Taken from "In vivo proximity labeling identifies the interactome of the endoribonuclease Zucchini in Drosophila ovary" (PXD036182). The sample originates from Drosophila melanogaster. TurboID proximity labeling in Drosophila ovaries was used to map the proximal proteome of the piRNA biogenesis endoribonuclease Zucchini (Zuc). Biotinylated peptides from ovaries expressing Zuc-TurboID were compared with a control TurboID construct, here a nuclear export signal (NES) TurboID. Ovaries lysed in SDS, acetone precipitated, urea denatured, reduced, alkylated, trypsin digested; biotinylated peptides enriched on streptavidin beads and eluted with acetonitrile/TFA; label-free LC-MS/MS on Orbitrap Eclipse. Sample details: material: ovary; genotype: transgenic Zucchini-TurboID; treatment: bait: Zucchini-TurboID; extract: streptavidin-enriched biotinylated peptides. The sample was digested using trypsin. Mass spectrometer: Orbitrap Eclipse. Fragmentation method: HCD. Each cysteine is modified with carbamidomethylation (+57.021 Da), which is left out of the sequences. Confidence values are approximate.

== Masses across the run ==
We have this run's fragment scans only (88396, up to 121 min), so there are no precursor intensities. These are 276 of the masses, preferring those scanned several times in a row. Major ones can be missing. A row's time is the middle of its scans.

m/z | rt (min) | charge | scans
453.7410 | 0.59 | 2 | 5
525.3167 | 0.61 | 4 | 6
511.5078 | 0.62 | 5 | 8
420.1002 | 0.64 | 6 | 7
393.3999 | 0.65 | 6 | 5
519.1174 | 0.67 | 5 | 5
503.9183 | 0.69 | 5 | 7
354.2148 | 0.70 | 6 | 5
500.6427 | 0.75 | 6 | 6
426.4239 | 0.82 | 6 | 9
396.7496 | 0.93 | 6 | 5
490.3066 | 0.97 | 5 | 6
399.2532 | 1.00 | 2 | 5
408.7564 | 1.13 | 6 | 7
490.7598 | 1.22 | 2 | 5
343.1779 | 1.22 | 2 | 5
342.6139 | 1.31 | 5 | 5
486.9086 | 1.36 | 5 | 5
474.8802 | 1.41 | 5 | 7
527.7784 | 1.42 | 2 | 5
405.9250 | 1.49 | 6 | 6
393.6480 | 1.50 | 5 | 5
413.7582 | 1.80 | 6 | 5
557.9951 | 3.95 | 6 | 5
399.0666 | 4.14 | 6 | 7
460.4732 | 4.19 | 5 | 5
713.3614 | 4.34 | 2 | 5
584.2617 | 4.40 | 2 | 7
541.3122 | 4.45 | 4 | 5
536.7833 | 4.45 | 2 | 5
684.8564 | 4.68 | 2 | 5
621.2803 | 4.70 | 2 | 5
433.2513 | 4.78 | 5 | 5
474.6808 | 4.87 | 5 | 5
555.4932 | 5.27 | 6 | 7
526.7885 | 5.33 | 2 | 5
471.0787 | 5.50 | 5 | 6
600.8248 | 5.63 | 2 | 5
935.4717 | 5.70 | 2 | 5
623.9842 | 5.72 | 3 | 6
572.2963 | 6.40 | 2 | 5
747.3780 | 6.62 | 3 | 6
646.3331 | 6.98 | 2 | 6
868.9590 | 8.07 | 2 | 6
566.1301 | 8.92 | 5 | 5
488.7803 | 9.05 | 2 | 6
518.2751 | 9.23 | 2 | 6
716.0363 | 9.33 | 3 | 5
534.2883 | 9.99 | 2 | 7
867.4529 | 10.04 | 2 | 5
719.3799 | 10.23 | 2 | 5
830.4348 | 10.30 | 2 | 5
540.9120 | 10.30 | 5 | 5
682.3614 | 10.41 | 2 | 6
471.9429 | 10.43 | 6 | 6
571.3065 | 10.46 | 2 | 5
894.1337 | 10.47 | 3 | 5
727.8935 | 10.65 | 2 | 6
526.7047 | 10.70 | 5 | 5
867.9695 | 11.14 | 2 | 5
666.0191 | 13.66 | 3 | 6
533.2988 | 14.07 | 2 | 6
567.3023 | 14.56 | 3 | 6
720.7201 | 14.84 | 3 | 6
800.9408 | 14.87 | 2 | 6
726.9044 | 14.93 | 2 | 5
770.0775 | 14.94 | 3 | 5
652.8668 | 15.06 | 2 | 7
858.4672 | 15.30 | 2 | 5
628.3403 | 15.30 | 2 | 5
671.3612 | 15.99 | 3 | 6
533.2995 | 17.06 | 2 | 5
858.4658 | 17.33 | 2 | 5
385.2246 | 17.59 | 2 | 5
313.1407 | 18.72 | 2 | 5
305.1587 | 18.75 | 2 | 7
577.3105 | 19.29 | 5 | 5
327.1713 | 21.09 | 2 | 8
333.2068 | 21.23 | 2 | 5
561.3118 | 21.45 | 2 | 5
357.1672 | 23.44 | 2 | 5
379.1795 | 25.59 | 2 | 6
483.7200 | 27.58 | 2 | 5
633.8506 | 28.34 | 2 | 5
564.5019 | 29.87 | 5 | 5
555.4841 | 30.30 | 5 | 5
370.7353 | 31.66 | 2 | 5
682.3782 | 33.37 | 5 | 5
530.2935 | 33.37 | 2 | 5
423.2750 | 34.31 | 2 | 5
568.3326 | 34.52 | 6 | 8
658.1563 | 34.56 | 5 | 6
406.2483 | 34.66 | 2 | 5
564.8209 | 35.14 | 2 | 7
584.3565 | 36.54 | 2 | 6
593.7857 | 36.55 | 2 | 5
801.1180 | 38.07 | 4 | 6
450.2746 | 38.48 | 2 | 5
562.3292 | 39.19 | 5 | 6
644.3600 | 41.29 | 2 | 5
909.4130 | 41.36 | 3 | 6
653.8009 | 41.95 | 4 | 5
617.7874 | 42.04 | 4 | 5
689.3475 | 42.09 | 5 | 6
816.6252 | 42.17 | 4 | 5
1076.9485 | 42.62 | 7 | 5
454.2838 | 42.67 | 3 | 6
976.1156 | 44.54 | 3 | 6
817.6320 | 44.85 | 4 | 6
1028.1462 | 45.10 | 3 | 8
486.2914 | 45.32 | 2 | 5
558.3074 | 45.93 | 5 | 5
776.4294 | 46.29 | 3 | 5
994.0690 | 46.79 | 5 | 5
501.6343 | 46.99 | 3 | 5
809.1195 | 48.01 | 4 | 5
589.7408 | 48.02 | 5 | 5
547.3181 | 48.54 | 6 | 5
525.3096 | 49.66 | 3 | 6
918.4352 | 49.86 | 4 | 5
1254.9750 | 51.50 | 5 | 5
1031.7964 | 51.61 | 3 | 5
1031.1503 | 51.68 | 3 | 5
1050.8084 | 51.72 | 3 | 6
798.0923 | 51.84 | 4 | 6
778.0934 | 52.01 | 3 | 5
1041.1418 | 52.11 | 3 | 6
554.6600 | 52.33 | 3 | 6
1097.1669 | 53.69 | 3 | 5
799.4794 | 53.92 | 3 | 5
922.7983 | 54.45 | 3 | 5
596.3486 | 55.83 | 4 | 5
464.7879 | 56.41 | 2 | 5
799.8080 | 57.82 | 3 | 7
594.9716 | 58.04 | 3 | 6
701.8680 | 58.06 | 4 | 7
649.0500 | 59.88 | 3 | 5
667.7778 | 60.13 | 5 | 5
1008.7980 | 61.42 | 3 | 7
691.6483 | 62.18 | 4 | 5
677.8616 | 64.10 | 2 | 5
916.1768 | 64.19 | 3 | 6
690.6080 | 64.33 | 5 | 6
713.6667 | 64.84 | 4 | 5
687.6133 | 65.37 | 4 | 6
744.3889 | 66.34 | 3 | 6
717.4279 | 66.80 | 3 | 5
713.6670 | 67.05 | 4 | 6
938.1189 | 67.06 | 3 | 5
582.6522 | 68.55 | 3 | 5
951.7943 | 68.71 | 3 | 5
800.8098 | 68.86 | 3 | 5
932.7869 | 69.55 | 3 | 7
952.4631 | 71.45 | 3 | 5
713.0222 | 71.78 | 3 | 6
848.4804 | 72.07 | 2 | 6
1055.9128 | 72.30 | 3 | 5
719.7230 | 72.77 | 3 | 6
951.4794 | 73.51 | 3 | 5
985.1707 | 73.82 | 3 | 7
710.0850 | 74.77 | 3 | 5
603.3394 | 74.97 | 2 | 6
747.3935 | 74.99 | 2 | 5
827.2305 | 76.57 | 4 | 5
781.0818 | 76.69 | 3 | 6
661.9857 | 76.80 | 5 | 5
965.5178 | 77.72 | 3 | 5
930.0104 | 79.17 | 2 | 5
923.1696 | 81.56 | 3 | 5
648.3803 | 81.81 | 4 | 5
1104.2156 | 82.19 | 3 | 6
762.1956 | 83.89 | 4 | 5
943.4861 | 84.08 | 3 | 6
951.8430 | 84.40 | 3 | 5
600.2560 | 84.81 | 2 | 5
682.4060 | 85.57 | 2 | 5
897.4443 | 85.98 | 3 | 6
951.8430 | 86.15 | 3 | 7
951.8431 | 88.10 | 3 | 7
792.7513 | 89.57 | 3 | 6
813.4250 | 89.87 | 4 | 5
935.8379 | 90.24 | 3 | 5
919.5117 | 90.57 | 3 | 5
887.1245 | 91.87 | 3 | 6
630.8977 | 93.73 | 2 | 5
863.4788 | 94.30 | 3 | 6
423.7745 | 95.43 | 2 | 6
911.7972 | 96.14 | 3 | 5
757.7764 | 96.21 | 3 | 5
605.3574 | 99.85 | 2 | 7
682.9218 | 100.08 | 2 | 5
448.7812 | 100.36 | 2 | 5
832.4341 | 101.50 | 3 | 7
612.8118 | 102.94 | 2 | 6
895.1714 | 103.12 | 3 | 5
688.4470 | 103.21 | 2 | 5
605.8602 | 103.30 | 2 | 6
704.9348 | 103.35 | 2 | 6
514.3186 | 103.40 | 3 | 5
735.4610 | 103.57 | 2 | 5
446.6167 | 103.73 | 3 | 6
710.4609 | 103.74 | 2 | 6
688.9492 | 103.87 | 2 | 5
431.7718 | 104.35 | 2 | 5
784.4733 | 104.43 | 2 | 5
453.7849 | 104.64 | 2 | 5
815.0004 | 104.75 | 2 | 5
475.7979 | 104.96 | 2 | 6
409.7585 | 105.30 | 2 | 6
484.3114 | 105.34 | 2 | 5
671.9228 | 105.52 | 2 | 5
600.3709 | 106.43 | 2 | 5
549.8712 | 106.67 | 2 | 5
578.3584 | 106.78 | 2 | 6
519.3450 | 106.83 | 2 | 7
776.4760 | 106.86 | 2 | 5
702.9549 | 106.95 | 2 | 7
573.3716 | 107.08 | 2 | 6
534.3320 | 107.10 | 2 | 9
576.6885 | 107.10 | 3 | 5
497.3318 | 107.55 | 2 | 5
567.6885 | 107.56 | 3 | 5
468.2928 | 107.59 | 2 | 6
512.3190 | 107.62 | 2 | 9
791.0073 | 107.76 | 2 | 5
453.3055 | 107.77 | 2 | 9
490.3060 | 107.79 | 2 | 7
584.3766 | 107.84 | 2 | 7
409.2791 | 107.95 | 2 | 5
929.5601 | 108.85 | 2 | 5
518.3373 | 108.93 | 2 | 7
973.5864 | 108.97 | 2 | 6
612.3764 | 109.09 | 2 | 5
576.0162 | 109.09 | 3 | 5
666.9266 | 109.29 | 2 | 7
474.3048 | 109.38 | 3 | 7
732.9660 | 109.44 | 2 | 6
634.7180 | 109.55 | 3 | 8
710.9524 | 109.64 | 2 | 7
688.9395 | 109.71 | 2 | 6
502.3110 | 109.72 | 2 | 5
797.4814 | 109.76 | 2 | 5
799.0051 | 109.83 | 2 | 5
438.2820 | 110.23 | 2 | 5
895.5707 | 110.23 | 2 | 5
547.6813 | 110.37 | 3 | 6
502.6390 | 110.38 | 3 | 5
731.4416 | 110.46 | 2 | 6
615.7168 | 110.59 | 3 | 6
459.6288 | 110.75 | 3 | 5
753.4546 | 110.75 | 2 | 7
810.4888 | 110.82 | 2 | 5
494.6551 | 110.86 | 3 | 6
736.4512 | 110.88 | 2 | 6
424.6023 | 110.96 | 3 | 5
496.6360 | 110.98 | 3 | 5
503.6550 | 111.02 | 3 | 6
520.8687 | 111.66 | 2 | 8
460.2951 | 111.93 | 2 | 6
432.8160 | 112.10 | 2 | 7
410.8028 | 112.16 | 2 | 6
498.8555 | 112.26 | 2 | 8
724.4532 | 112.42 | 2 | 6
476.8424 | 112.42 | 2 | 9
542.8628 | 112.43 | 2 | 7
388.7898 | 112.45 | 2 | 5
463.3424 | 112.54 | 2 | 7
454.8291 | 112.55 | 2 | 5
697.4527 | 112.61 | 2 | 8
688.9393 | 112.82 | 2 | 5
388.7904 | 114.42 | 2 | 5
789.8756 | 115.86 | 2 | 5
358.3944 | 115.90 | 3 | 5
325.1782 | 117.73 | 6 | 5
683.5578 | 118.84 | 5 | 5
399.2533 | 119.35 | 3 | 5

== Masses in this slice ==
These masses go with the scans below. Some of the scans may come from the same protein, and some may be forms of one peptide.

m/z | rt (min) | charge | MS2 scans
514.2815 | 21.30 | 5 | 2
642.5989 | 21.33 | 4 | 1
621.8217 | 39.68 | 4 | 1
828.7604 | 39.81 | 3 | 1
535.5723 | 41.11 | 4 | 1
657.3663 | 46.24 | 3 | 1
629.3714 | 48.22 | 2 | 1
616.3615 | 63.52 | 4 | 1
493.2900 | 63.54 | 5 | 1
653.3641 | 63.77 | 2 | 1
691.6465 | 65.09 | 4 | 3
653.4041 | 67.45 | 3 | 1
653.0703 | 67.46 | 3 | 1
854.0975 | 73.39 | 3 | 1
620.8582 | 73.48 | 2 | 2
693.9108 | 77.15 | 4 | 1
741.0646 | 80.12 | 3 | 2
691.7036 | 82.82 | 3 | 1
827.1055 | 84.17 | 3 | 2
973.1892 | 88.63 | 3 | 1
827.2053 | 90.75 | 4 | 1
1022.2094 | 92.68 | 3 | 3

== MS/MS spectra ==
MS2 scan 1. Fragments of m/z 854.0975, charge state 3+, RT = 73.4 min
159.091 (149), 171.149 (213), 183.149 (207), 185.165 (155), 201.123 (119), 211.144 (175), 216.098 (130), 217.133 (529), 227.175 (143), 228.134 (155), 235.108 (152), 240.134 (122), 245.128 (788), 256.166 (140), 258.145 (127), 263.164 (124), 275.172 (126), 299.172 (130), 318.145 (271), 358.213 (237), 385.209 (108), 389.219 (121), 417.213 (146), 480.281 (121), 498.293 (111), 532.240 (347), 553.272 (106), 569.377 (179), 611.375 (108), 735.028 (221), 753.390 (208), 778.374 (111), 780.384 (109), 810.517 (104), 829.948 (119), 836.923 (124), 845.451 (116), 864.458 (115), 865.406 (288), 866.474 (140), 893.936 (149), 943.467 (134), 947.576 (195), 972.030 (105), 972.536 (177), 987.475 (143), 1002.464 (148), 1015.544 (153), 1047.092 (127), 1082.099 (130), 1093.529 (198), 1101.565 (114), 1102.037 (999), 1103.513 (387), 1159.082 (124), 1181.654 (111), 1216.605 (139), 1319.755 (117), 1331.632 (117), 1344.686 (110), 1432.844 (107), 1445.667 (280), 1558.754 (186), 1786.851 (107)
Matches:
#1 FPLPGYVDIINDITHSETCIQK - very strong, 99%
Protein: Lethal (3) 80Fj, isoform A (l(3)80Fj, Q7PLL6)
Peak annotations:
1102.037  y(19)++
245.128  b(2)+
217.133  a(2)+
1103.513  y(9)+
532.240  int(PGYVD)
865.406  y(7)+
1445.667  y(12)+
318.145  int(PGY)
358.213  b(3)+
735.028  y(19)+++
183.149  int(PL-CO)
1093.529  y(19)-NH3++
1558.754  y(13)+
211.144  int(PL)
228.134  int(IN)
893.936  y(15)++
1002.464  y(8)+
417.213  int(PGYV)
227.175  int(II)
1216.605  y(10)+
943.467  y(16)++
258.145  y(2)-NH3+
275.172  y(2)+
1331.632  y(11)+
778.374  y(6)+
1344.686  b(12)+
1786.851  y(15)+

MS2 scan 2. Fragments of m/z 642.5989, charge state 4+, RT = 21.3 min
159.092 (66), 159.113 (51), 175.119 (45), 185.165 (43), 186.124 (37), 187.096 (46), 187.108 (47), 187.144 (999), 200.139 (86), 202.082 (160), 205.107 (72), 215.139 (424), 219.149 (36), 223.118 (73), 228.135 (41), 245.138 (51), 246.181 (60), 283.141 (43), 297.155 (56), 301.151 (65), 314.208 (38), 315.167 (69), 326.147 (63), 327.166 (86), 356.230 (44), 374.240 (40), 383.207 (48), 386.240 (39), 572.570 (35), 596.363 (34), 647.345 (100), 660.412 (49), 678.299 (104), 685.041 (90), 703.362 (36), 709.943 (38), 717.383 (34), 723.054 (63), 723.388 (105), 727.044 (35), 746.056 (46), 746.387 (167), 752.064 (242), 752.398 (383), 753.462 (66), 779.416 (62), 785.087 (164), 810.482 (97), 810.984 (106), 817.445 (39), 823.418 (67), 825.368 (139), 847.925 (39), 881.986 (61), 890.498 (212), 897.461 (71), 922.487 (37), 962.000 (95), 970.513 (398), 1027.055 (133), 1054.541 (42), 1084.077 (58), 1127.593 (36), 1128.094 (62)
Matches:
#1 TLVSNLCCNSVKVRVYTAKQVK - very strong, 99%
Protein: Lethal (3) 80Fj, isoform A (l(3)80Fj, Q7PLL6)
Peak annotations:
187.144  a(2)+
215.139  b(2)+
970.513  y(16)++
752.398  y(19)+++ 13C
752.064  y(19)+++
890.498  y(15)++
785.087  y(20)+++
202.082  int(SN)
1027.055  y(17)++
810.984  y(14)++ 13C
723.388  y(18)+++ 13C
647.345  y(16)+++
810.482  y(14)++
962.000  y(16)-NH3++
685.041  y(17)+++
200.139  int(AK)
315.167  int(SNL)
753.462  y(13)++
301.151  int(VSN)
723.054  y(18)+++
1128.094  y(19)++ 13C
881.986  y(15)-NH3++
246.181  y(2)+
1084.077  y(18)++
297.155  int(SNL-H2O)
159.113  int(VS-CO)
660.412  y(11)++
187.108  int(VS)
356.230  y(3)-H2O+
283.141  int(VSN-H2O)
228.135  int(NL)
374.240  y(3)+
709.943  y(12)++
314.208  b(3)+
1127.593  y(19)++
596.363  y(10)++

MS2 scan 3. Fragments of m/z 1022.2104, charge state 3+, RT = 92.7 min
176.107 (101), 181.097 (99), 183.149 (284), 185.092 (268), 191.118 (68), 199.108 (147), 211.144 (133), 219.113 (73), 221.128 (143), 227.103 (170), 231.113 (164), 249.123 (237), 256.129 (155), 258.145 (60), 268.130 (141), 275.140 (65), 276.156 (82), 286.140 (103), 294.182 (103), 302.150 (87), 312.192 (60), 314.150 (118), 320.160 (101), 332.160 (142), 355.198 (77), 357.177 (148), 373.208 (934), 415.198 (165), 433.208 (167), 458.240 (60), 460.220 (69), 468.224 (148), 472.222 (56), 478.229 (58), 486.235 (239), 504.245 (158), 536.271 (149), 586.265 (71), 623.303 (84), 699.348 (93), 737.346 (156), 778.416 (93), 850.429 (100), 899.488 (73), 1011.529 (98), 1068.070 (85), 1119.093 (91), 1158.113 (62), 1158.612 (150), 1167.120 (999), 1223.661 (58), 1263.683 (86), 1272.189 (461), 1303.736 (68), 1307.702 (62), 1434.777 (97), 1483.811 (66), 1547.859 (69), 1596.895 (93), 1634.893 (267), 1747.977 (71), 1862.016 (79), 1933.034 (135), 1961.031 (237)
Matches:
#1 FTTTAPIPTLCNISLMARILINSYPEK - very strong, 99%
Protein: Lethal (3) 80Fj, isoform A (l(3)80Fj, Q7PLL6)
Peak annotations:
1167.120  y(20)++
373.208  y(3)+
1272.189  y(22)++
183.149  int(PI-CO)
1634.893  y(14)+
249.123  b(2)+
227.103  int(PE)
433.208  b(4)-H2O+
231.113  b(2)-H2O+
504.245  b(5)-H2O+
737.346  y(6)+
1158.612  y(20)-NH3++
536.271  y(4)+
199.108  int(PT)
221.128  a(2)+
332.160  b(3)-H2O+
211.144  int(PI)
294.182  int(IPT-H2O)
850.429  y(7)+
181.097  int(PT-H2O)
1011.529  y(17)++
1434.777  y(12)+
699.348  int(PTLCNI)
1263.683  y(22)-NH3++
1068.070  y(18)++
623.303  y(5)+
276.156  y(2)+
1862.016  y(16)+
355.198  y(3)-H2O+
586.265  int(PTLCN)
1747.977  y(15)+
1547.859  y(13)+
1303.736  y(11)+
1307.702  y(23)++
1158.113  y(20)-H2O++
258.145  y(2)-H2O+
312.192  int(IPT)
1223.661  y(21)++
478.229  int(INSY)
472.222  int(PTLC)

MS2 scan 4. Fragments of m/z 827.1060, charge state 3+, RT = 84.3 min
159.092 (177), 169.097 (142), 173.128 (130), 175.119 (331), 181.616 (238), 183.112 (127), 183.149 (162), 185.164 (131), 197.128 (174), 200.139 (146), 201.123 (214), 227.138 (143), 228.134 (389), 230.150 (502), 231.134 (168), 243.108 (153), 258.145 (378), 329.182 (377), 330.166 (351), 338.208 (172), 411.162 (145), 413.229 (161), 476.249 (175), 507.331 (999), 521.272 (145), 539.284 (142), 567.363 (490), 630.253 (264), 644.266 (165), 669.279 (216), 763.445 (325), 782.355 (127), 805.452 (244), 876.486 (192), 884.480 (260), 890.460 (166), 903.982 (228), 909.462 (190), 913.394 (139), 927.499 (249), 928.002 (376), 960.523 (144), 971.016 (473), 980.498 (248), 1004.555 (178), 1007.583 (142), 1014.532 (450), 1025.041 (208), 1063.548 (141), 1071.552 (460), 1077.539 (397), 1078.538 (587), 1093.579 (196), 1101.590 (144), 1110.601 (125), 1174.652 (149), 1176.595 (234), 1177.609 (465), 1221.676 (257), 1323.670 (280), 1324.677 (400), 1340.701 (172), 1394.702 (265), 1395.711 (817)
Matches:
#1 [Gln->pyro-Glu]-QIINSSSGIEFVKLALCEFGKR - strong, 90%
Protein: Lethal (3) 80Fj, isoform A (l(3)80Fj, Q7PLL6)
Peak annotations:
971.016  y(17)++
1071.552  y(19)++
1014.532  y(18)++
258.145  int(SGI)
928.002  y(16)++ 13C
175.119  y(1)+
1221.676  y(10)+
927.499  y(16)++
980.498  y(8)+
1093.579  y(9)+
909.462  y(7)+
197.128  a(2)+
338.208  b(3)+
521.272  b(5)-H2O+
539.284  b(5)+

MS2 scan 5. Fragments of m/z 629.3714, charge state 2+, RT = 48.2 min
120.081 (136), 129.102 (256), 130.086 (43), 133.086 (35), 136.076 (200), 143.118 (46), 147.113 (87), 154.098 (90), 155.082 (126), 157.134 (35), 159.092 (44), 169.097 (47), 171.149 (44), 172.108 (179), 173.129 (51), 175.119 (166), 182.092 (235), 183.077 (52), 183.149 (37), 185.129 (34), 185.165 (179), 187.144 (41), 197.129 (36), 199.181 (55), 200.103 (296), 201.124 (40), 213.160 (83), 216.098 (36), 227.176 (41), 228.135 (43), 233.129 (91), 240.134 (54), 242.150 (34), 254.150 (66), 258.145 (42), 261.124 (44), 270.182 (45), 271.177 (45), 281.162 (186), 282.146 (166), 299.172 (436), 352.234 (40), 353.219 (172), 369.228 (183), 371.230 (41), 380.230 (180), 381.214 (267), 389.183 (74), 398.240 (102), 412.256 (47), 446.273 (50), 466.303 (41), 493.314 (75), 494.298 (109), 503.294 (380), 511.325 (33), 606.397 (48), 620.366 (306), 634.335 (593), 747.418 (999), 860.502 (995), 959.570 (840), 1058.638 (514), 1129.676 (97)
Matches:
#1 QAVVILMGSLAR - very strong, 99%
Protein: Lethal (3) 80Fj, isoform A (l(3)80Fj, Q7PLL6)
Peak annotations:
747.418  y(7)+
860.502  y(8)+
959.570  y(9)+
634.335  y(6)+
1058.638  y(10)+
299.172  b(3)+
503.294  y(5)+
620.366  precursor-H2O++
200.103  b(2)+
381.214  b(4)-NH3+
182.092  b(2)-H2O+
281.162  b(3)-H2O+
380.230  b(4)-H2O+
185.165  int(VI-CO)
172.108  a(2)+
175.119  y(1)+
282.146  b(3)-NH3+
494.298  b(5)-NH3+
398.240  b(4)+
1129.676  y(11)+
213.160  int(VI)
493.314  b(5)-H2O+
389.183  int(LMGS)
199.181  int(IL-CO)
240.134  int(GSL-H2O)
183.077  b(2)-NH3+
173.129  int(SL-CO)
446.273  y(4)+
606.397  b(6)-H2O+
270.182  int(AVV)
271.177  a(3)+
258.145  int(GSL)
227.176  int(IL)
201.124  int(SL)
157.134  int(LA-CO)
185.129  int(LA)
511.325  b(5)+

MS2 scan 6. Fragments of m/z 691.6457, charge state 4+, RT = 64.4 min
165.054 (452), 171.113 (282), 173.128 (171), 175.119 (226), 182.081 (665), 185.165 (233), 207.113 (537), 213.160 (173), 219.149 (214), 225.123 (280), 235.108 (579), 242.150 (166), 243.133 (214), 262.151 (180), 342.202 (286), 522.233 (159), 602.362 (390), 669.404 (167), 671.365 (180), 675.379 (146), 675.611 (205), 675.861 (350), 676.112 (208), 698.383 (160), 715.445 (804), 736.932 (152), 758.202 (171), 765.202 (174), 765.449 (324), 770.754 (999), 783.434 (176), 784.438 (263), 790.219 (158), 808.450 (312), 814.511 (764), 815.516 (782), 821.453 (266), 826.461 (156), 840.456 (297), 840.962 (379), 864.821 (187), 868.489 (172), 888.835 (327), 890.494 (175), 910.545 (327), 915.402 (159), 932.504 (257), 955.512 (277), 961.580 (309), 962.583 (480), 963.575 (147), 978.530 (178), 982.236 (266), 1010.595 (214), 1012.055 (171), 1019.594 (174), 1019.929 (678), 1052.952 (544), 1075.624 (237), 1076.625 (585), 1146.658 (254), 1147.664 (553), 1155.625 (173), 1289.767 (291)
Matches:
#1 VALQSLKIMVNGIVNHIKVDNSLEK isolated at M+1 - strong, 85%
#2 anything else - very weak, 15%
Protein: Lethal (3) 80Fj, isoform A (l(3)80Fj, Q7PLL6)
Peak annotations:
840.962  y(15)++ 13C
840.456  y(15)++
171.113  b(2)+
955.512  y(17)++
784.438  y(21)+++
932.504  y(8)+
864.821  y(23)+++
783.434  y(14)++
1012.055  y(18)++
698.383  y(12)++

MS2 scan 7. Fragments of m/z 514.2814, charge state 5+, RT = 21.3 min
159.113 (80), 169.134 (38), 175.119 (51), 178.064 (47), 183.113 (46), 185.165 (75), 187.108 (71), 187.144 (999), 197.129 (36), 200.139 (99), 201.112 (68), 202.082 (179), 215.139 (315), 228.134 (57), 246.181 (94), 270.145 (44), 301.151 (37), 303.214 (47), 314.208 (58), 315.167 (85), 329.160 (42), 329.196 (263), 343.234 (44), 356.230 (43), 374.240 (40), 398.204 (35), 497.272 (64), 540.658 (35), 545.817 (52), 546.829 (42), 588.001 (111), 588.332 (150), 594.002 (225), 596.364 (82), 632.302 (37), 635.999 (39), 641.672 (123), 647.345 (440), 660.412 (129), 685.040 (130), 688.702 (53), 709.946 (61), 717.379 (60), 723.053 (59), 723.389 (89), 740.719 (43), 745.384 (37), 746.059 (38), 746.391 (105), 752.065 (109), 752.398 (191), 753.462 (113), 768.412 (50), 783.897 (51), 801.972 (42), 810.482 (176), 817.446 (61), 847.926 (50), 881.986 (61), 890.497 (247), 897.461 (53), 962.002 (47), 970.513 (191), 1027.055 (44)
Same neutral mass as scan 2, in a different charge state and at about the same time. Shared peaks include scan 2's y(14)++, y(15)++, y(16)++, y(16)+++, y(17)++, y(17)+++, y(18)+++ and y(19)+++.
Matches:
#1 TLVSNLCCNSVKVRVYTAKQVK - very strong, 99%
Protein: Lethal (3) 80Fj, isoform A (l(3)80Fj, Q7PLL6)
Peak annotations:
187.144  a(2)+
647.345  y(16)+++
215.139  b(2)+
329.196  y(6)-NH3++
890.497  y(15)++
594.002  y(15)+++
752.398  y(19)+++ 13C
970.513  y(16)++
202.082  int(SN)
810.482  y(14)++
685.040  y(17)+++
660.412  y(11)++
753.462  y(13)++
752.065  y(19)+++
200.139  int(AK)
246.181  y(2)+
723.389  y(18)+++ 13C
315.167  int(SNL)
596.364  y(10)++
159.113  int(VS-CO)
187.108  int(VS)
497.272  b(5)-H2O+
881.986  y(15)-NH3++
709.946  y(12)++
723.053  y(18)+++
314.208  b(3)+
228.134  int(NL)
962.002  y(16)-NH3++
1027.055  y(17)++
356.230  y(3)-H2O+
546.829  y(9)++
801.972  y(14)-NH3++
374.240  y(3)+
301.151  int(VSN)
197.129  b(2)-H2O+
540.658  y(14)+++

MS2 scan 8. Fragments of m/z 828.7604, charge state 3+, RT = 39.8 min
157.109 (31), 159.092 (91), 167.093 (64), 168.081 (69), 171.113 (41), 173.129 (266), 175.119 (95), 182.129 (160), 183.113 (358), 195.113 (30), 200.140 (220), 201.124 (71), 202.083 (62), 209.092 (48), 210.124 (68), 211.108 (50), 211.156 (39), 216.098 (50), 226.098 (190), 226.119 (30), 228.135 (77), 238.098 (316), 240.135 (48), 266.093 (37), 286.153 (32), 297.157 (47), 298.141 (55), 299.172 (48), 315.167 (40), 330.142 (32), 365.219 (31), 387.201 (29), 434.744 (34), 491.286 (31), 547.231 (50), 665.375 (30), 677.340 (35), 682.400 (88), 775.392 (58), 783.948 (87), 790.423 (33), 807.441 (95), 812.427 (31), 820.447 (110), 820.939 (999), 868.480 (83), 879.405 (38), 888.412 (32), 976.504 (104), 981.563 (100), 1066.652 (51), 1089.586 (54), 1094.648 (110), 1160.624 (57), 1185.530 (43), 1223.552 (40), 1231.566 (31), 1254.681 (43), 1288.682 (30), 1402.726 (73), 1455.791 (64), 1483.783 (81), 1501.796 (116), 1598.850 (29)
Matches:
#1 GIQILALHTSAGVCCKPQFMPR - strong, 90%
Protein: Lethal (3) 80Fj, isoform A (l(3)80Fj, Q7PLL6)
Peak annotations:
175.119  y(1)+
775.392  y(6)+
299.172  b(3)+
171.113  b(2)+
1223.552  y(9)+
879.405  y(15)-H2O++
888.412  y(15)++
157.109  y(1)-H2O+
Further peaks fit a co-eluting peptide: RVNQAIWLLCTGAR [z=2] - y(6)+ 677.340, b(6)+ 682.400, y(7)+ 790.423, b(7)+ 868.480, y(8)+ 976.504, b(8)+ 981.563, y(9)+ 1089.586, b(9)+ 1094.648, y(10)+ 1160.624, b(10)+ 1254.681, y(11)+ 1288.682, y(12)+ 1402.726, b(13)+ 1483.783, y(13)+ 1501.796

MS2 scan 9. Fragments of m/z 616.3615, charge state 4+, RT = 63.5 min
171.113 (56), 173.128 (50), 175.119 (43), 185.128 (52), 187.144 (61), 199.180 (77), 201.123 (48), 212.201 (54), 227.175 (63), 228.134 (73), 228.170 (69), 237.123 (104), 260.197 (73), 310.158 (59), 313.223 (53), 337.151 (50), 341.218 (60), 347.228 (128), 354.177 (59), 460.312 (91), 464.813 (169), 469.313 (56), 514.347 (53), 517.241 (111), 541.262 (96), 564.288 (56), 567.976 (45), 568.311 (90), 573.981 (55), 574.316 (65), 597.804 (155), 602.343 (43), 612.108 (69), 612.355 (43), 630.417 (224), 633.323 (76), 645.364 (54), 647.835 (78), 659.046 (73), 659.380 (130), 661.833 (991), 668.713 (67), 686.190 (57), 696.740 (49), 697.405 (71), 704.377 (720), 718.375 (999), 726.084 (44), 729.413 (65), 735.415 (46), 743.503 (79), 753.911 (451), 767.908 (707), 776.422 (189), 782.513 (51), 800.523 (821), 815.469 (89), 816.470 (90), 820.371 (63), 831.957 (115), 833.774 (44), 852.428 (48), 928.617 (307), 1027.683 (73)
Matches:
#1 YGERRGAAYGIAGIVKGLGILSLK - very strong, 99%
Protein: Lethal (3) 80Fj, isoform A (l(3)80Fj, Q7PLL6)
Peak annotations:
718.375  b(14)++
661.833  b(13)++
800.523  y(8)+
767.908  b(15)++
928.617  y(9)+
630.417  y(6)+
464.813  y(9)++
597.804  b(11)++
347.228  y(3)+
831.957  b(16)++
541.262  b(10)++
460.312  y(4)+
743.503  y(7)+
199.180  int(IL-CO)
633.323  b(12)++
1027.683  y(10)+
260.197  y(2)+
228.134  int(GLG)
228.170  int(VK)
612.108  precursor-NH3++++
574.316  b(17)+++ 13C
227.175  int(IL)
341.218  int(AGIV)
171.113  int(GI)
573.981  b(17)+++
514.347  y(10)++
185.128  int(IA)
782.513  y(8)-H2O+
173.128  int(LS-CO)
201.123  int(LS)
612.355  precursor-NH3++++ 13C

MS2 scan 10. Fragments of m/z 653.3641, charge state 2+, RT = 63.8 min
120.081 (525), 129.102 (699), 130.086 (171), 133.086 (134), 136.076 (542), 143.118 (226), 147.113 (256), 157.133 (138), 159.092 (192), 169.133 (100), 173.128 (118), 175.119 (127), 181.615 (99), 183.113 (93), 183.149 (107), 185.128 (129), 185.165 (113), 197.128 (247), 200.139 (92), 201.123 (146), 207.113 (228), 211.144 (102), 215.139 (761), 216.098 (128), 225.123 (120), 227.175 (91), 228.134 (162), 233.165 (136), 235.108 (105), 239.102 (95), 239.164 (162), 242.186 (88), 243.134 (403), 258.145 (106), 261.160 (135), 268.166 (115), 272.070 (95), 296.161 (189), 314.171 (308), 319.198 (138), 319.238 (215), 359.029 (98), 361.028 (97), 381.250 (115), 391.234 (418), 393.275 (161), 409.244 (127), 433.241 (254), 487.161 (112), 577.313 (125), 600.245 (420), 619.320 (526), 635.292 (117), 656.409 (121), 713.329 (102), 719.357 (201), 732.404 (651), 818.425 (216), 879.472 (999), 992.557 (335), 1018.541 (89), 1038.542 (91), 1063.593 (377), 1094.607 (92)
Matches:
#1 ELALFLWNTAK - very strong, 99%
Protein: Lethal (3) 80Fj, isoform A (l(3)80Fj, Q7PLL6)
Peak annotations:
879.472  y(7)+
215.139  a(2)+
129.102  y(1)-H2O+
732.404  y(6)+
619.320  y(5)+
120.081  imm F
243.134  b(2)+
1063.593  y(9)+
992.557  y(8)+
314.171  b(3)+
147.113  y(1)+
433.241  y(4)+
159.092  imm W
296.161  b(3)-H2O+
130.086  y(1)-NH3+
201.123  y(2)-NH3+
319.198  y(3)+
157.133  int(LA-CO)
233.165  int(LF-CO)
261.160  int(LF)
185.128  int(LA)
216.098  int(NT)
409.244  b(4)-H2O+
225.123  b(2)-H2O+
200.139  y(2)-H2O+

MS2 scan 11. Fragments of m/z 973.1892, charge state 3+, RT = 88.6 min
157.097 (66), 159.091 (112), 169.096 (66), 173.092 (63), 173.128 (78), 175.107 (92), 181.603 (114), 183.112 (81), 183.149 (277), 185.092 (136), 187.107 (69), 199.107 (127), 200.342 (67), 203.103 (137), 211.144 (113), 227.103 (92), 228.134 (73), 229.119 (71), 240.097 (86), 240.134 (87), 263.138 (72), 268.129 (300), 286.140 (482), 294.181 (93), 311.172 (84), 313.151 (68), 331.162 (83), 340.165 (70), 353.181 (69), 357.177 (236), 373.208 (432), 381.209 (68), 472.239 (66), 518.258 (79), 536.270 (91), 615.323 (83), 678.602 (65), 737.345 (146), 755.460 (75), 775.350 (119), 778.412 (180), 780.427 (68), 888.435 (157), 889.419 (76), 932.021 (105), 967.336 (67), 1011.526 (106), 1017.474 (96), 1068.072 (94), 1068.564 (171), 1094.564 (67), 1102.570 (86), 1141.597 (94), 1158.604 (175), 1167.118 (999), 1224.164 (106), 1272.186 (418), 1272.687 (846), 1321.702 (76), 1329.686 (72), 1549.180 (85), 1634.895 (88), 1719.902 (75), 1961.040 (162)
Compared with scan 3, the neutral mass is about 147.06 Da lighter. The peaks in common include that scan's y(3)+, y(4)+, y(6)+, y(14)+, y(17)++, y(18)++, y(20)++ and y(22)++.
Matches:
#1 TTTAPIPTLCNISLMARILINSYPEK - strong, 90%
Protein: Lethal (3) 80Fj, isoform A (l(3)80Fj, Q7PLL6)
Peak annotations:
1167.118  y(20)++
1272.687  y(22)++ 13C
286.140  b(3)-H2O+
373.208  y(3)+
1272.186  y(22)++
183.149  int(PI-CO)
357.177  b(4)-H2O+
1158.604  y(20)-NH3++
737.345  y(6)+
203.103  b(2)+
185.092  b(2)-H2O+
199.107  int(PT)
211.144  int(PI)
1011.526  y(17)++
1068.072  y(18)++
175.107  a(2)+
227.103  int(PE)
536.270  y(4)+
1634.895  y(14)+
518.258  y(4)-H2O+
1321.702  b(24)++
228.134  int(NI)
187.107  y(3)++
169.096  int(AP)
472.239  b(5)+
173.092  int(TA)

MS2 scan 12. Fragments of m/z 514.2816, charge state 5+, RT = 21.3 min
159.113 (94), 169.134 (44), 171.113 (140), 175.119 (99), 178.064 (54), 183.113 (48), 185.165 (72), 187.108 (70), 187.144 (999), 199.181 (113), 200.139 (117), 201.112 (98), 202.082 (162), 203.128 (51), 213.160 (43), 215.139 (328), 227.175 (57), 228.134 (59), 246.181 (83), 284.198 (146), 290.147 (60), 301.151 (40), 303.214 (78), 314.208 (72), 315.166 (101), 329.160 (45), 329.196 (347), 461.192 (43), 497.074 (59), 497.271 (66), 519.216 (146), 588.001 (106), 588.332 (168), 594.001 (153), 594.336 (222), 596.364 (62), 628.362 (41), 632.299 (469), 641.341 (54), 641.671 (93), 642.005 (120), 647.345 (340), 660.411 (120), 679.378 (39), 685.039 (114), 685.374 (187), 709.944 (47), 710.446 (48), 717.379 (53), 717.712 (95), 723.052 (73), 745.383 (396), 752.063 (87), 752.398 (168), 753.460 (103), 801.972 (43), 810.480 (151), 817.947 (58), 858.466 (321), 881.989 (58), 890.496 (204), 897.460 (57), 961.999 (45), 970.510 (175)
Same precursor as scan 7 and at about the same time. Shared peaks include scan 7's y(14)++, y(15)++, y(15)+++, y(16)++, y(16)+++, y(17)+++, y(18)+++ and y(19)+++.
Matches:
#1 TLVSNLCCNSVKVRVYTAKQVK - very strong, 99%
Protein: Lethal (3) 80Fj, isoform A (l(3)80Fj, Q7PLL6)
Peak annotations:
187.144  a(2)+
329.196  y(6)-NH3++
647.345  y(16)+++
215.139  b(2)+
594.336  y(15)+++ 13C
890.496  y(15)++
685.374  y(17)+++ 13C
970.510  y(16)++
752.398  y(19)+++ 13C
202.082  int(SN)
594.001  y(15)+++
810.480  y(14)++
660.411  y(11)++
200.139  int(AK)
685.039  y(17)+++
753.460  y(13)++
315.166  int(SNL)
159.113  int(VS-CO)
752.063  y(19)+++
246.181  y(2)+
723.052  y(18)+++
185.165  int(LV-CO)
314.208  b(3)+
187.108  int(VS)
497.271  b(5)-H2O+
596.364  y(10)++
228.134  int(NL)
881.989  y(15)-NH3++
710.446  y(12)++ 13C
709.944  y(12)++
961.999  y(16)-NH3++
801.972  y(14)-NH3++
213.160  int(LV)
628.362  b(6)+
301.151  int(VSN)

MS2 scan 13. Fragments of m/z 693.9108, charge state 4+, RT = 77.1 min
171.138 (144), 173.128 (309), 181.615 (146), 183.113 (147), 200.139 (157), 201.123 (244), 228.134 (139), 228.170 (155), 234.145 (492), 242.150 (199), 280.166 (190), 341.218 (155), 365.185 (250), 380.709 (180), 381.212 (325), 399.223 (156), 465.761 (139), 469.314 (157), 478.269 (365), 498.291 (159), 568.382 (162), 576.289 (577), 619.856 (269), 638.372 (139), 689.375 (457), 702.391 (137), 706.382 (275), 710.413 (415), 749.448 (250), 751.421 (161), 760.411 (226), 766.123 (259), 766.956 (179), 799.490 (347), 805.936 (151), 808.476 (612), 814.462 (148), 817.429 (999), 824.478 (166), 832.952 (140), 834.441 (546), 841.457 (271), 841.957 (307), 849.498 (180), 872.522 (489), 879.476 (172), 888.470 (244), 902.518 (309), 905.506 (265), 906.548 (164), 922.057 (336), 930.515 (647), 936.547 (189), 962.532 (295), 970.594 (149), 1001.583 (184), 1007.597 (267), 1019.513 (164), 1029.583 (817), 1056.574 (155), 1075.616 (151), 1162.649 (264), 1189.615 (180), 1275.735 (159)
Matches:
#1 RGAAYGIAGIVKGLGILSLKQLDIMSK - very strong, 99%
Protein: Lethal (3) 80Fj, isoform A (l(3)80Fj, Q7PLL6)
Peak annotations:
817.429  b(9)+
1029.583  b(11)+
930.515  b(10)+
808.476  y(15)++
576.289  b(6)+
834.441  y(7)+
234.145  y(2)+
872.522  y(16)++
689.375  b(7)+
478.269  y(4)+
922.057  y(17)++
902.518  a(10)+
173.128  int(LS-CO)
962.532  y(8)+
706.382  y(6)+
1162.649  y(10)+
365.185  y(3)+
749.448  b(16)++
201.123  int(LS)
760.411  b(8)+
242.150  int(QL)
1001.583  a(11)+
849.498  b(18)++
380.709  b(8)++
1275.735  y(11)+
341.218  int(AGIV)
228.170  int(VK)
1075.616  y(9)+
183.113  int(LS-H2O)
228.134  int(GLG)
638.372  y(11)++
465.761  b(10)++

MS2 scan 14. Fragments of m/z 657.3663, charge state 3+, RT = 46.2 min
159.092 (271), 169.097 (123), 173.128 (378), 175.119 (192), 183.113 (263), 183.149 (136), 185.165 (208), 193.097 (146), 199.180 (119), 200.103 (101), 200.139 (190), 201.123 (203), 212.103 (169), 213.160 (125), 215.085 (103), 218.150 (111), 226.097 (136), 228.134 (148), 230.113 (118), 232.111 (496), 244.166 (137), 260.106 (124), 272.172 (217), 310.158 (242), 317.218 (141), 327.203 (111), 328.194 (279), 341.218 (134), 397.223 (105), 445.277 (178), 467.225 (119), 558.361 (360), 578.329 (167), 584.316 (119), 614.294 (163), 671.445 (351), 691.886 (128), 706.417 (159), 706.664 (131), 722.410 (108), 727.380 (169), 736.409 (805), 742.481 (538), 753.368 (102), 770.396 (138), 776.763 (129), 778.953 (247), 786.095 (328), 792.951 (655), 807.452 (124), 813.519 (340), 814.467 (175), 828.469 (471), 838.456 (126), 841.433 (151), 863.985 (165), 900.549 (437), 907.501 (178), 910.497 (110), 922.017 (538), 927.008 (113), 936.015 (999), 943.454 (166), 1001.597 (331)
Matches:
#1 NNNKLWAQTSAAILQVAK - very strong, 99%
Protein: Lethal (3) 80Fj, isoform A (l(3)80Fj, Q7PLL6)
Peak annotations:
742.481  y(7)+
900.549  y(9)+
558.361  y(5)+
671.445  y(6)+
813.519  y(8)+
1001.597  y(10)+
159.092  imm W
201.123  y(2)-NH3+
200.139  y(2)-H2O+
445.277  y(4)+
212.103  int(SAA-H2O)
841.433  b(7)+
317.218  y(3)+
770.396  b(6)+
341.218  int(LQV)
584.316  b(5)+
230.113  int(SAA)
218.150  y(2)+
753.368  b(6)-NH3+

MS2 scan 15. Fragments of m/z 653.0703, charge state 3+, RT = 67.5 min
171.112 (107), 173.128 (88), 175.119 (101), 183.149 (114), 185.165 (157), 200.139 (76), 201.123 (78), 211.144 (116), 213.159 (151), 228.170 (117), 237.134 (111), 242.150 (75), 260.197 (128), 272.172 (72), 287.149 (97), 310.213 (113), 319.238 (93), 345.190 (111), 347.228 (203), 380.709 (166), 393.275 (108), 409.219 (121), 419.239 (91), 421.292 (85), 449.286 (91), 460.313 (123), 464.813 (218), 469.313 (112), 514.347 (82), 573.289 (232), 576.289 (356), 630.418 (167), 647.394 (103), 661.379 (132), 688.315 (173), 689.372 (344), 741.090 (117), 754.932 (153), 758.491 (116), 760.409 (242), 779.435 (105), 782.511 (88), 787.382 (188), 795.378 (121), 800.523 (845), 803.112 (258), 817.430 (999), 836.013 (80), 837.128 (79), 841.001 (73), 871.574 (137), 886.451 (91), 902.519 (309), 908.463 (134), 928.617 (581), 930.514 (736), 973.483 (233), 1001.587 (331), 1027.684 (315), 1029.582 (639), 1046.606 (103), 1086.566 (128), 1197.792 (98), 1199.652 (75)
Relative to scan 9, this peptide measures about 505.23 Da lighter. Shared peaks include that scan's y(3)+, y(4)+, y(6)+, y(8)+, y(9)+, y(9)++, y(10)+ and y(10)++. Moved by the same mass, divided by the ion's charge: that scan's b(11)++ to 345.190 (b(7)++ here), b(12)++ to 380.709 (b(8)++ here), b(13)++ to 409.219 (b(9)++ here).
Matches:
#1 RGAAYGIAGIVKGLGILSLK - very strong, 99%
Protein: Lethal (3) 80Fj, isoform A (l(3)80Fj, Q7PLL6)
Peak annotations:
817.430  b(9)+
800.523  y(8)+
930.514  b(10)+
1029.582  b(11)+
928.617  y(9)+
576.289  b(6)+
689.372  b(7)+
1001.587  a(11)+
1027.684  y(10)+
902.519  a(10)+
760.409  b(8)+
464.813  y(9)++
347.228  y(3)+
630.418  y(6)+
380.709  b(8)++
661.379  a(7)+
260.197  y(2)+
460.313  y(4)+
409.219  b(9)++
228.170  int(VK)
345.190  b(7)++
171.112  int(GI)
647.394  precursor-NH3+++
1197.792  y(12)+
173.128  int(LS-CO)
782.511  y(8)-H2O+
514.347  y(10)++
201.123  int(LS)
242.150  int(GIA)
Further peaks fit a co-eluting peptide: VIVHPLVLLSVVDHFNR [z=3] - y(1)+ 175.119, b(2)+ 213.159, b(4)+ 449.286, y(4)+ 573.289, y(5)+ 688.315, b(7)+ 758.491, y(6)+ 787.382, b(8)+ 871.574, y(7)+ 886.451, y(8)+ 973.483, y(9)+ 1086.566, y(10)+ 1199.652

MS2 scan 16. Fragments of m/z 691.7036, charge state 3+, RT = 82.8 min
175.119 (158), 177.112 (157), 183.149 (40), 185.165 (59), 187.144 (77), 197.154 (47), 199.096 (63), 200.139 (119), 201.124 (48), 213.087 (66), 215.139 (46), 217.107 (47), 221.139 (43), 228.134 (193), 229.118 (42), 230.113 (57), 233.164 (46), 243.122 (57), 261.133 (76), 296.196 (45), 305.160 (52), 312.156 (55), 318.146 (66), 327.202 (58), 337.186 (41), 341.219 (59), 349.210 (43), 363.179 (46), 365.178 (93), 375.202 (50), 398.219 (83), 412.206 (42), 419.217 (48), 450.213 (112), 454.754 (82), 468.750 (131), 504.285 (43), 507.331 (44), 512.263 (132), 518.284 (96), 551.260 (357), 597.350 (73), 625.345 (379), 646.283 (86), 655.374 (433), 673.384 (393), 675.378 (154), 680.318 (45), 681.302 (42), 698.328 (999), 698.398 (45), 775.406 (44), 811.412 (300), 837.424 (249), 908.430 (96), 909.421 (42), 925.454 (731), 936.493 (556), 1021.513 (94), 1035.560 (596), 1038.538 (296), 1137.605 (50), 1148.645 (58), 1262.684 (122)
Matches:
#1 FIHNLPDVVINIFTSGMR - very strong, 99%
Protein: Lethal (3) 80Fj, isoform A (l(3)80Fj, Q7PLL6)
Peak annotations:
698.328  y(6)+
925.454  y(8)+
1035.560  b(9)+
936.493  b(8)+
625.345  b(5)+
551.260  y(5)+
811.412  y(7)+
1038.538  y(9)+
837.424  b(7)+
228.134  int(NL)
175.119  y(1)+
512.263  b(4)+
468.750  b(8)++
1262.684  b(11)+
200.139  int(NL-CO)
450.213  y(4)+
908.430  y(8)-NH3+
518.284  b(9)++
1021.513  y(9)-NH3+
398.219  b(3)+
597.350  a(5)+
213.087  int(PD)
341.219  int(INI)
327.202  int(VIN)
1148.645  b(10)+
312.156  int(PDV)
375.202  int(NIF)
1137.605  y(10)+
419.217  b(7)++
363.179  y(3)+
233.164  a(2)+
680.318  y(6)-H2O+
681.302  y(6)-NH3+

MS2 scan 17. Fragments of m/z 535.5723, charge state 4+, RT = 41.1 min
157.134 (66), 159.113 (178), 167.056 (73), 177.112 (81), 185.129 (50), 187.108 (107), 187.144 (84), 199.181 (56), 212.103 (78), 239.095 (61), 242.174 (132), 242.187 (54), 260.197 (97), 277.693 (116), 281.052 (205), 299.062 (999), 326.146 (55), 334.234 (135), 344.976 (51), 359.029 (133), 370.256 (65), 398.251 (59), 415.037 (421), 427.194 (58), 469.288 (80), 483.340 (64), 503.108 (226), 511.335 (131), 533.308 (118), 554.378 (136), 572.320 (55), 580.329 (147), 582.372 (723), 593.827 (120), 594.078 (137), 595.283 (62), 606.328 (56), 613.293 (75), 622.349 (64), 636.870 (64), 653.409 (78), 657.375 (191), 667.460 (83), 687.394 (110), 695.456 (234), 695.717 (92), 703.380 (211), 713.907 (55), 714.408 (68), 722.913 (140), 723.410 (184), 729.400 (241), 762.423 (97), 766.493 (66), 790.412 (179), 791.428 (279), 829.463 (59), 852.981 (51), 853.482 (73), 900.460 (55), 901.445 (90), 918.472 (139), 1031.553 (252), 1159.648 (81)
Matches:
#1 LGRAIALATIKLQSPSCVLK - very strong, 99%
Protein: Lethal (3) 80Fj, isoform A (l(3)80Fj, Q7PLL6)
Peak annotations:
582.372  b(6)+
1031.553  y(9)+
695.456  b(7)+
703.380  y(6)+
723.410  y(13)++ 13C
790.412  y(7)+
580.329  y(10)++
722.913  y(13)++
918.472  y(8)+
554.378  a(6)+
511.335  b(5)+
687.394  y(12)++
260.197  y(2)+
901.445  y(8)-NH3+
667.460  a(7)+
1159.648  y(10)+
714.408  y(13)-H2O++ 13C
766.493  b(8)+
370.256  a(4)+
636.870  y(11)++
483.340  a(5)+
398.251  b(4)+
606.328  y(5)+
713.907  y(13)-H2O++
900.460  y(8)-H2O+
242.187  y(2)-H2O+

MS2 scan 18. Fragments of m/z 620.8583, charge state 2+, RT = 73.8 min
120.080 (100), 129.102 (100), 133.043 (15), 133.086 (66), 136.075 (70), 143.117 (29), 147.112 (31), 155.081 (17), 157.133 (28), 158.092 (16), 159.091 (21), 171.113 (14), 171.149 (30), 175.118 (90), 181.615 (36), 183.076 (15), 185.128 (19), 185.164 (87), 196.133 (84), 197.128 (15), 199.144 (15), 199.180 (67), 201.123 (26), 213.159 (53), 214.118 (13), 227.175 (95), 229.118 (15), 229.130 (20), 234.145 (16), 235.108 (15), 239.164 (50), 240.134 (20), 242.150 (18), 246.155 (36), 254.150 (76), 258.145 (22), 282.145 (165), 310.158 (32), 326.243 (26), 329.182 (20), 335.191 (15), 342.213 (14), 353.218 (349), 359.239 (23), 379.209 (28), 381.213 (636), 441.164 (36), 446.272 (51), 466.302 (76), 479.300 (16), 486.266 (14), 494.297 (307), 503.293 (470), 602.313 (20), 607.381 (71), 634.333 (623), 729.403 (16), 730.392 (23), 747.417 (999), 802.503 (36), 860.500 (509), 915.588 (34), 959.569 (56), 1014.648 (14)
Compared with scan 5, the neutral mass is about 17.03 Da lighter. Shared peaks include that scan's y(1)+, y(4)+, y(5)+, y(6)+, y(7)+, y(8)+ and y(9)+. Moved by the same mass: scan 5's b(2)+ to 183.076, b(3)+ to 282.145, b(4)+ to 381.213, b(5)+ to 494.297.
Matches:
#1 [Gln->pyro-Glu]-QAVVILMGSLAR - very strong, 99%
Protein: Lethal (3) 80Fj, isoform A (l(3)80Fj, Q7PLL6)
Peak annotations:
747.417  y(7)+
381.213  b(4)+
634.333  y(6)+
860.500  y(8)+
503.293  y(5)+
353.218  a(4)+
494.297  b(5)+
282.145  b(3)+
227.175  int(IL)
175.118  y(1)+
185.164  int(VI-CO)
466.302  a(5)+
254.150  a(3)+
607.381  b(6)+
199.180  int(IL-CO)
959.569  y(9)+
213.159  int(VI)
446.272  y(4)+
246.155  y(2)+
171.149  int(VV-CO)
143.117  int(AV-CO)
157.133  int(LA-CO)
326.243  int(VIL)
201.123  int(SL)
730.392  y(7)-NH3+
359.239  y(3)+
258.145  int(GSL)
229.130  y(2)-NH3+
329.182  int(GSLA)
240.134  int(GSL-H2O)
185.128  int(LA)
155.081  a(2)+
158.092  y(1)-NH3+
729.403  y(7)-H2O+
199.144  int(VV)
183.076  b(2)+
171.113  int(AV)
342.213  y(3)-NH3+
486.266  y(5)-NH3+

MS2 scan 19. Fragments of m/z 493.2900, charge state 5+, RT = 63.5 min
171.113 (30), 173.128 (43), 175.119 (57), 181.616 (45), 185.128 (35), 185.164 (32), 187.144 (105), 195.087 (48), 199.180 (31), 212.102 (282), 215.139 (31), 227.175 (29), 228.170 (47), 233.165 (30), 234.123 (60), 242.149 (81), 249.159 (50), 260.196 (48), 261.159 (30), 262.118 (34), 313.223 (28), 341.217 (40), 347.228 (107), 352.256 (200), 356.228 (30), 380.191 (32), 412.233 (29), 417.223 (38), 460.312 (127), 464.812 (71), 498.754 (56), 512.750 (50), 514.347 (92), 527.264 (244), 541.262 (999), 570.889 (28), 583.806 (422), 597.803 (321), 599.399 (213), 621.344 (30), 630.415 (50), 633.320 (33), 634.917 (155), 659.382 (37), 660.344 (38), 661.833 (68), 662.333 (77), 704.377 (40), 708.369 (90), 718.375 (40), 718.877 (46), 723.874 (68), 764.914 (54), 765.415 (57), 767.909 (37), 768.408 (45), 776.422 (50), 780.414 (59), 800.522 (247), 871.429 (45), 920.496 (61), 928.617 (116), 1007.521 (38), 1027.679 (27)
The same neutral mass as scan 9, at another charge and at about the same time. Shared peaks include that scan's y(3)+, y(4)+, y(6)+, y(8)+, y(9)+, y(9)++, y(10)+ and y(10)++.
Matches:
#1 YGERRGAAYGIAGIVKGLGILSLK - very strong, 99%
Protein: Lethal (3) 80Fj, isoform A (l(3)80Fj, Q7PLL6)
Peak annotations:
541.262  b(10)++
597.803  b(11)++
800.522  y(8)+
599.399  y(12)++
634.917  y(13)++
460.312  y(4)+
928.617  y(9)+
347.228  y(3)+
514.347  y(10)++
242.149  int(GIA)
662.333  b(5)+
464.812  y(9)++
661.833  b(13)++
512.750  b(9)++
630.415  y(6)+
260.196  y(2)+
228.170  int(VK)
718.877  b(14)++ 13C
768.408  b(15)++ 13C
341.217  int(AGIV)
718.375  b(14)++
767.909  b(15)++
185.128  int(IA)
633.320  b(12)++
199.180  int(IL-CO)
356.228  int(KGLG)
171.113  int(GI)
227.175  int(IL)
570.889  y(11)++
1027.679  y(10)+

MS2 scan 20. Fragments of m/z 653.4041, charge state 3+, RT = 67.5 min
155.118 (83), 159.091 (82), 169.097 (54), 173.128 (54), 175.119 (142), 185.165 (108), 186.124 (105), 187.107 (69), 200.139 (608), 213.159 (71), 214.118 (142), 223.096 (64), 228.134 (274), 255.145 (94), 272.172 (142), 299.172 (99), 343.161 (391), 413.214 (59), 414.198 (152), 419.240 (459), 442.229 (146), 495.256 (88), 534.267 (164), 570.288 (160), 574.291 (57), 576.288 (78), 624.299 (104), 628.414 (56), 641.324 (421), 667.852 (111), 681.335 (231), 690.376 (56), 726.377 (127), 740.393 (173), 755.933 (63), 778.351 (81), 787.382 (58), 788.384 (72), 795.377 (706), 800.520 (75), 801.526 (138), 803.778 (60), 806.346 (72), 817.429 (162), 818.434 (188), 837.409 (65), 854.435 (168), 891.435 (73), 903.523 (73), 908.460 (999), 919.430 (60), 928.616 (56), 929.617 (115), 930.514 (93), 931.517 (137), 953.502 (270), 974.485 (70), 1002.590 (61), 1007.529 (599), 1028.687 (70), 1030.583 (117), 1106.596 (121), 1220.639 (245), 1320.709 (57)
Matches:
#1 RGAAYGIAGIVKGLGILSLK isolated at M+1 - weak, 60%
#2 anything else - weak, 40%
Protein: Lethal (3) 80Fj, isoform A (l(3)80Fj, Q7PLL6), if the peptide is right
Peak annotations:
818.434  b(9)+ 13C
817.429  b(9)+
801.526  y(8)+ 13C
931.517  b(10)+ 13C
929.617  y(9)+ 13C
930.514  b(10)+
576.288  b(6)+
800.520  y(8)+
928.616  y(9)+

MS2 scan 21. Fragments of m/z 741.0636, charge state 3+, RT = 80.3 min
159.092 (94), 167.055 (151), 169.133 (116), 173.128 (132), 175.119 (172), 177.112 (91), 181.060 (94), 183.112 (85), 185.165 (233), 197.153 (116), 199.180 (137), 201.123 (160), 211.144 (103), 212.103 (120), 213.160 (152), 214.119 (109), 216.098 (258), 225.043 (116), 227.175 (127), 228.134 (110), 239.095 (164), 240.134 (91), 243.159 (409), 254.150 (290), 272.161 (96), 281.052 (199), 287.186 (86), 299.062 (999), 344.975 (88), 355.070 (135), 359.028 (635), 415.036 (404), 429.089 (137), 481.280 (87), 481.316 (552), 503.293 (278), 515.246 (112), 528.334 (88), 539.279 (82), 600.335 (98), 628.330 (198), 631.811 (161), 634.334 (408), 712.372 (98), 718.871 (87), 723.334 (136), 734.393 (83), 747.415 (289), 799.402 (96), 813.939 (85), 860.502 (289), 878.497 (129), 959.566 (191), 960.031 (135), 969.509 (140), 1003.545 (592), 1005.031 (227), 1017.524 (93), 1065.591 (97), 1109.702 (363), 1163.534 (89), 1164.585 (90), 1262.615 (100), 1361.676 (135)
Against scan 5, the neutral mass is about 963.44 Da heavier. Shared peaks include scan 5's y(1)+, y(5)+, y(6)+, y(7)+, y(8)+ and y(9)+. Shifted by that mass: scan 5's b(2)+ to 1163.534 (b(10)+ here), b(3)+ to 1262.615 (b(11)+ here), b(4)+ to 1361.676 (b(12)+ here).
Matches:
#1 SQSYDNIRQAVVILMGSLAR - very strong, 99%
Protein: Lethal (3) 80Fj, isoform A (l(3)80Fj, Q7PLL6)
Peak annotations:
1003.545  y(18)++
634.334  y(6)+
254.150  int(SLA-H2O)
747.415  y(7)+
860.502  y(8)+
503.293  y(5)+
216.098  b(2)+
959.566  y(9)+
175.119  y(1)+
631.811  b(11)++
960.031  y(17)++
1361.676  b(12)+
878.497  y(16)++
1262.615  b(11)+
272.161  int(SLA)
1163.534  b(10)+

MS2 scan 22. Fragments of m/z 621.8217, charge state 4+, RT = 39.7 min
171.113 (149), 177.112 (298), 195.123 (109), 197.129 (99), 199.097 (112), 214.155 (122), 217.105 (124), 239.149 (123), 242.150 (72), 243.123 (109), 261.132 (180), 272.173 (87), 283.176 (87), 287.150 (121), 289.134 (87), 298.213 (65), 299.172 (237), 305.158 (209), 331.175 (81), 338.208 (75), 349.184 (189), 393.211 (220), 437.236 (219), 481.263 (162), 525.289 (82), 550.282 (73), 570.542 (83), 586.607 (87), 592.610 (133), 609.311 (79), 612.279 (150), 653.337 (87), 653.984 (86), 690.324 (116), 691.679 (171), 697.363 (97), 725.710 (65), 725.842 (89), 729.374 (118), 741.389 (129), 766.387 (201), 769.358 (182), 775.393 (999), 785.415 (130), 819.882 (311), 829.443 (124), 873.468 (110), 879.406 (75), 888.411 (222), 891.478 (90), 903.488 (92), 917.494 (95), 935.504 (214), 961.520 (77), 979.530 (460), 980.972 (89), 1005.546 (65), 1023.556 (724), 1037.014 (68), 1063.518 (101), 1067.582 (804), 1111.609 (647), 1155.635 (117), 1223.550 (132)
The same neutral mass as scan 8, at another charge and at about the same time. Recurring here: scan 8's b(2)+, b(3)+, y(6)+, y(9)+ and y(15)++.
Matches:
#1 GIQILALHTSAGVCCKPQFMPR - very strong, 99%
Protein: Lethal (3) 80Fj, isoform A (l(3)80Fj, Q7PLL6)
Peak annotations:
775.393  y(6)+
819.882  y(14)++
299.172  b(3)+
888.411  y(15)++
769.358  y(13)++
691.679  y(18)+++
612.279  y(9)++
171.113  b(2)+
592.610  y(15)+++
1223.550  y(9)+
729.374  y(19)+++
690.324  y(11)++
1063.518  y(8)+
903.488  y(7)+
725.842  y(12)++
272.173  y(2)+
653.984  y(17)+++
879.406  y(15)-H2O++
550.282  y(4)+
1037.014  y(18)++
298.213  int(ILA)

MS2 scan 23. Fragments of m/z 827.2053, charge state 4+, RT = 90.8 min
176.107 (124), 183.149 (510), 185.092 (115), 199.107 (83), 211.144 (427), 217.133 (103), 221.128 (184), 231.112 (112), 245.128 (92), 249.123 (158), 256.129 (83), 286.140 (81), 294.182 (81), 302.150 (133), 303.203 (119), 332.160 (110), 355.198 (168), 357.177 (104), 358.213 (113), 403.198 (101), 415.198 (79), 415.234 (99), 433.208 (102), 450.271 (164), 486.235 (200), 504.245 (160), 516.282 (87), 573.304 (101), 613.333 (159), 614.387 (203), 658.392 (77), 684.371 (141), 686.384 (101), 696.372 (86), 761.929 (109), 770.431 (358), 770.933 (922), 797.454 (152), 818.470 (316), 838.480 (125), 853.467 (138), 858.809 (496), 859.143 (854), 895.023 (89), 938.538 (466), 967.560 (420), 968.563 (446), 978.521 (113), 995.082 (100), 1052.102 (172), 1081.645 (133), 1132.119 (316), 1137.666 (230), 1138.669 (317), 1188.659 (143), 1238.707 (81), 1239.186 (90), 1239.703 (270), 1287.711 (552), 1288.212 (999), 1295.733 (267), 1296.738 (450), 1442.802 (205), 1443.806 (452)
Against scan 3, this peptide measures about 241.18 Da heavier. Recurring here: that scan's b(2)+. Moved by the same mass, divided by the ion's charge: that scan's y(3)+ to 614.387 (y(5)+ here), y(6)+ to 978.521 (y(8)+ here), y(17)++ to 1132.119 (y(19)++ here), y(18)++ to 1188.659 (y(20)++ here), y(20)++ to 1287.711 (y(22)++ here).
Matches:
#1 FTTTAPIPTLCNISLMARILINSYPEKIK - strong, 90%
Protein: Lethal (3) 80Fj, isoform A (l(3)80Fj, Q7PLL6)
Peak annotations:
1288.212  y(22)++ 13C
859.143  y(22)+++ 13C
1287.711  y(22)++
858.809  y(22)+++
938.538  y(16)++
1132.119  y(19)++
614.387  y(5)+
221.128  a(2)+
1052.102  y(18)++
355.198  int(PEK)
504.245  b(5)-H2O+
249.123  b(2)+
1188.659  y(20)++
838.480  y(14)++
978.521  y(8)+
231.112  b(2)-H2O+
332.160  b(3)-H2O+
433.208  b(4)-H2O+
403.198  int(SLMA)
995.082  y(17)++
1239.186  y(21)++
895.023  y(15)++

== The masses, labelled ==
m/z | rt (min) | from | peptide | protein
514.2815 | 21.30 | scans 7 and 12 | TLVSNLCCNSVKVRVYTAKQVK | l(3)80Fj
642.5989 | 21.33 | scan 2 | TLVSNLCCNSVKVRVYTAKQVK | l(3)80Fj
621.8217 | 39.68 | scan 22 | GIQILALHTSAGVCCKPQFMPR | l(3)80Fj
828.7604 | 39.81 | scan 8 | GIQILALHTSAGVCCKPQFMPR | l(3)80Fj
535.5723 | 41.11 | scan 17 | LGRAIALATIKLQSPSCVLK | l(3)80Fj
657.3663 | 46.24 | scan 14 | NNNKLWAQTSAAILQVAK | l(3)80Fj
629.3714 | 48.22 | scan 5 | QAVVILMGSLAR | l(3)80Fj
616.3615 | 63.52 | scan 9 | YGERRGAAYGIAGIVKGLGILSLK | l(3)80Fj
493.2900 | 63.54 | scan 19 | YGERRGAAYGIAGIVKGLGILSLK | l(3)80Fj
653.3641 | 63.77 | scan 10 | ELALFLWNTAK | l(3)80Fj
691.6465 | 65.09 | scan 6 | VALQSLKIMVNGIVNHIKVDNSLEK isolated at M+1 | l(3)80Fj
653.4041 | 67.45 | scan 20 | RGAAYGIAGIVKGLGILSLK isolated at M+1 (uncertain) | l(3)80Fj, if the peptide is right
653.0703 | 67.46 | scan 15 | RGAAYGIAGIVKGLGILSLK | l(3)80Fj
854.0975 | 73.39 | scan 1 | FPLPGYVDIINDITHSETCIQK | l(3)80Fj
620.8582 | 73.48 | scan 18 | [Gln->pyro-Glu]-QAVVILMGSLAR | l(3)80Fj
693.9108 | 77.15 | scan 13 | RGAAYGIAGIVKGLGILSLKQLDIMSK | l(3)80Fj
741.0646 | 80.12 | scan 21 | SQSYDNIRQAVVILMGSLAR | l(3)80Fj
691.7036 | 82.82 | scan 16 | FIHNLPDVVINIFTSGMR | l(3)80Fj
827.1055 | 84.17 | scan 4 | [Gln->pyro-Glu]-QIINSSSGIEFVKLALCEFGKR | l(3)80Fj
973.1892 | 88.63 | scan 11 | TTTAPIPTLCNISLMARILINSYPEK | l(3)80Fj
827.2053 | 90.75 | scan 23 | FTTTAPIPTLCNISLMARILINSYPEKIK | l(3)80Fj
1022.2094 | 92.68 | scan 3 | FTTTAPIPTLCNISLMARILINSYPEK | l(3)80Fj

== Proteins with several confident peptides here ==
- Scans 1, 2, 3, 4, 5, 6, 7, 8, 9, 10, 11, 12, 13, 14, 15, 16, 17, 18, 19, 21, 22 and 23: 17 peptides of Lethal (3) 80Fj, isoform A (l(3)80Fj, Q7PLL6). These scans cover residues 414-431, 523-551, 560-603, 900-919, 978-999, 1012-1029, 1061-1085, 1104-1136, 1267-1286 and 1349-1379 of its 2630 residues. Scan 20 may belong here too.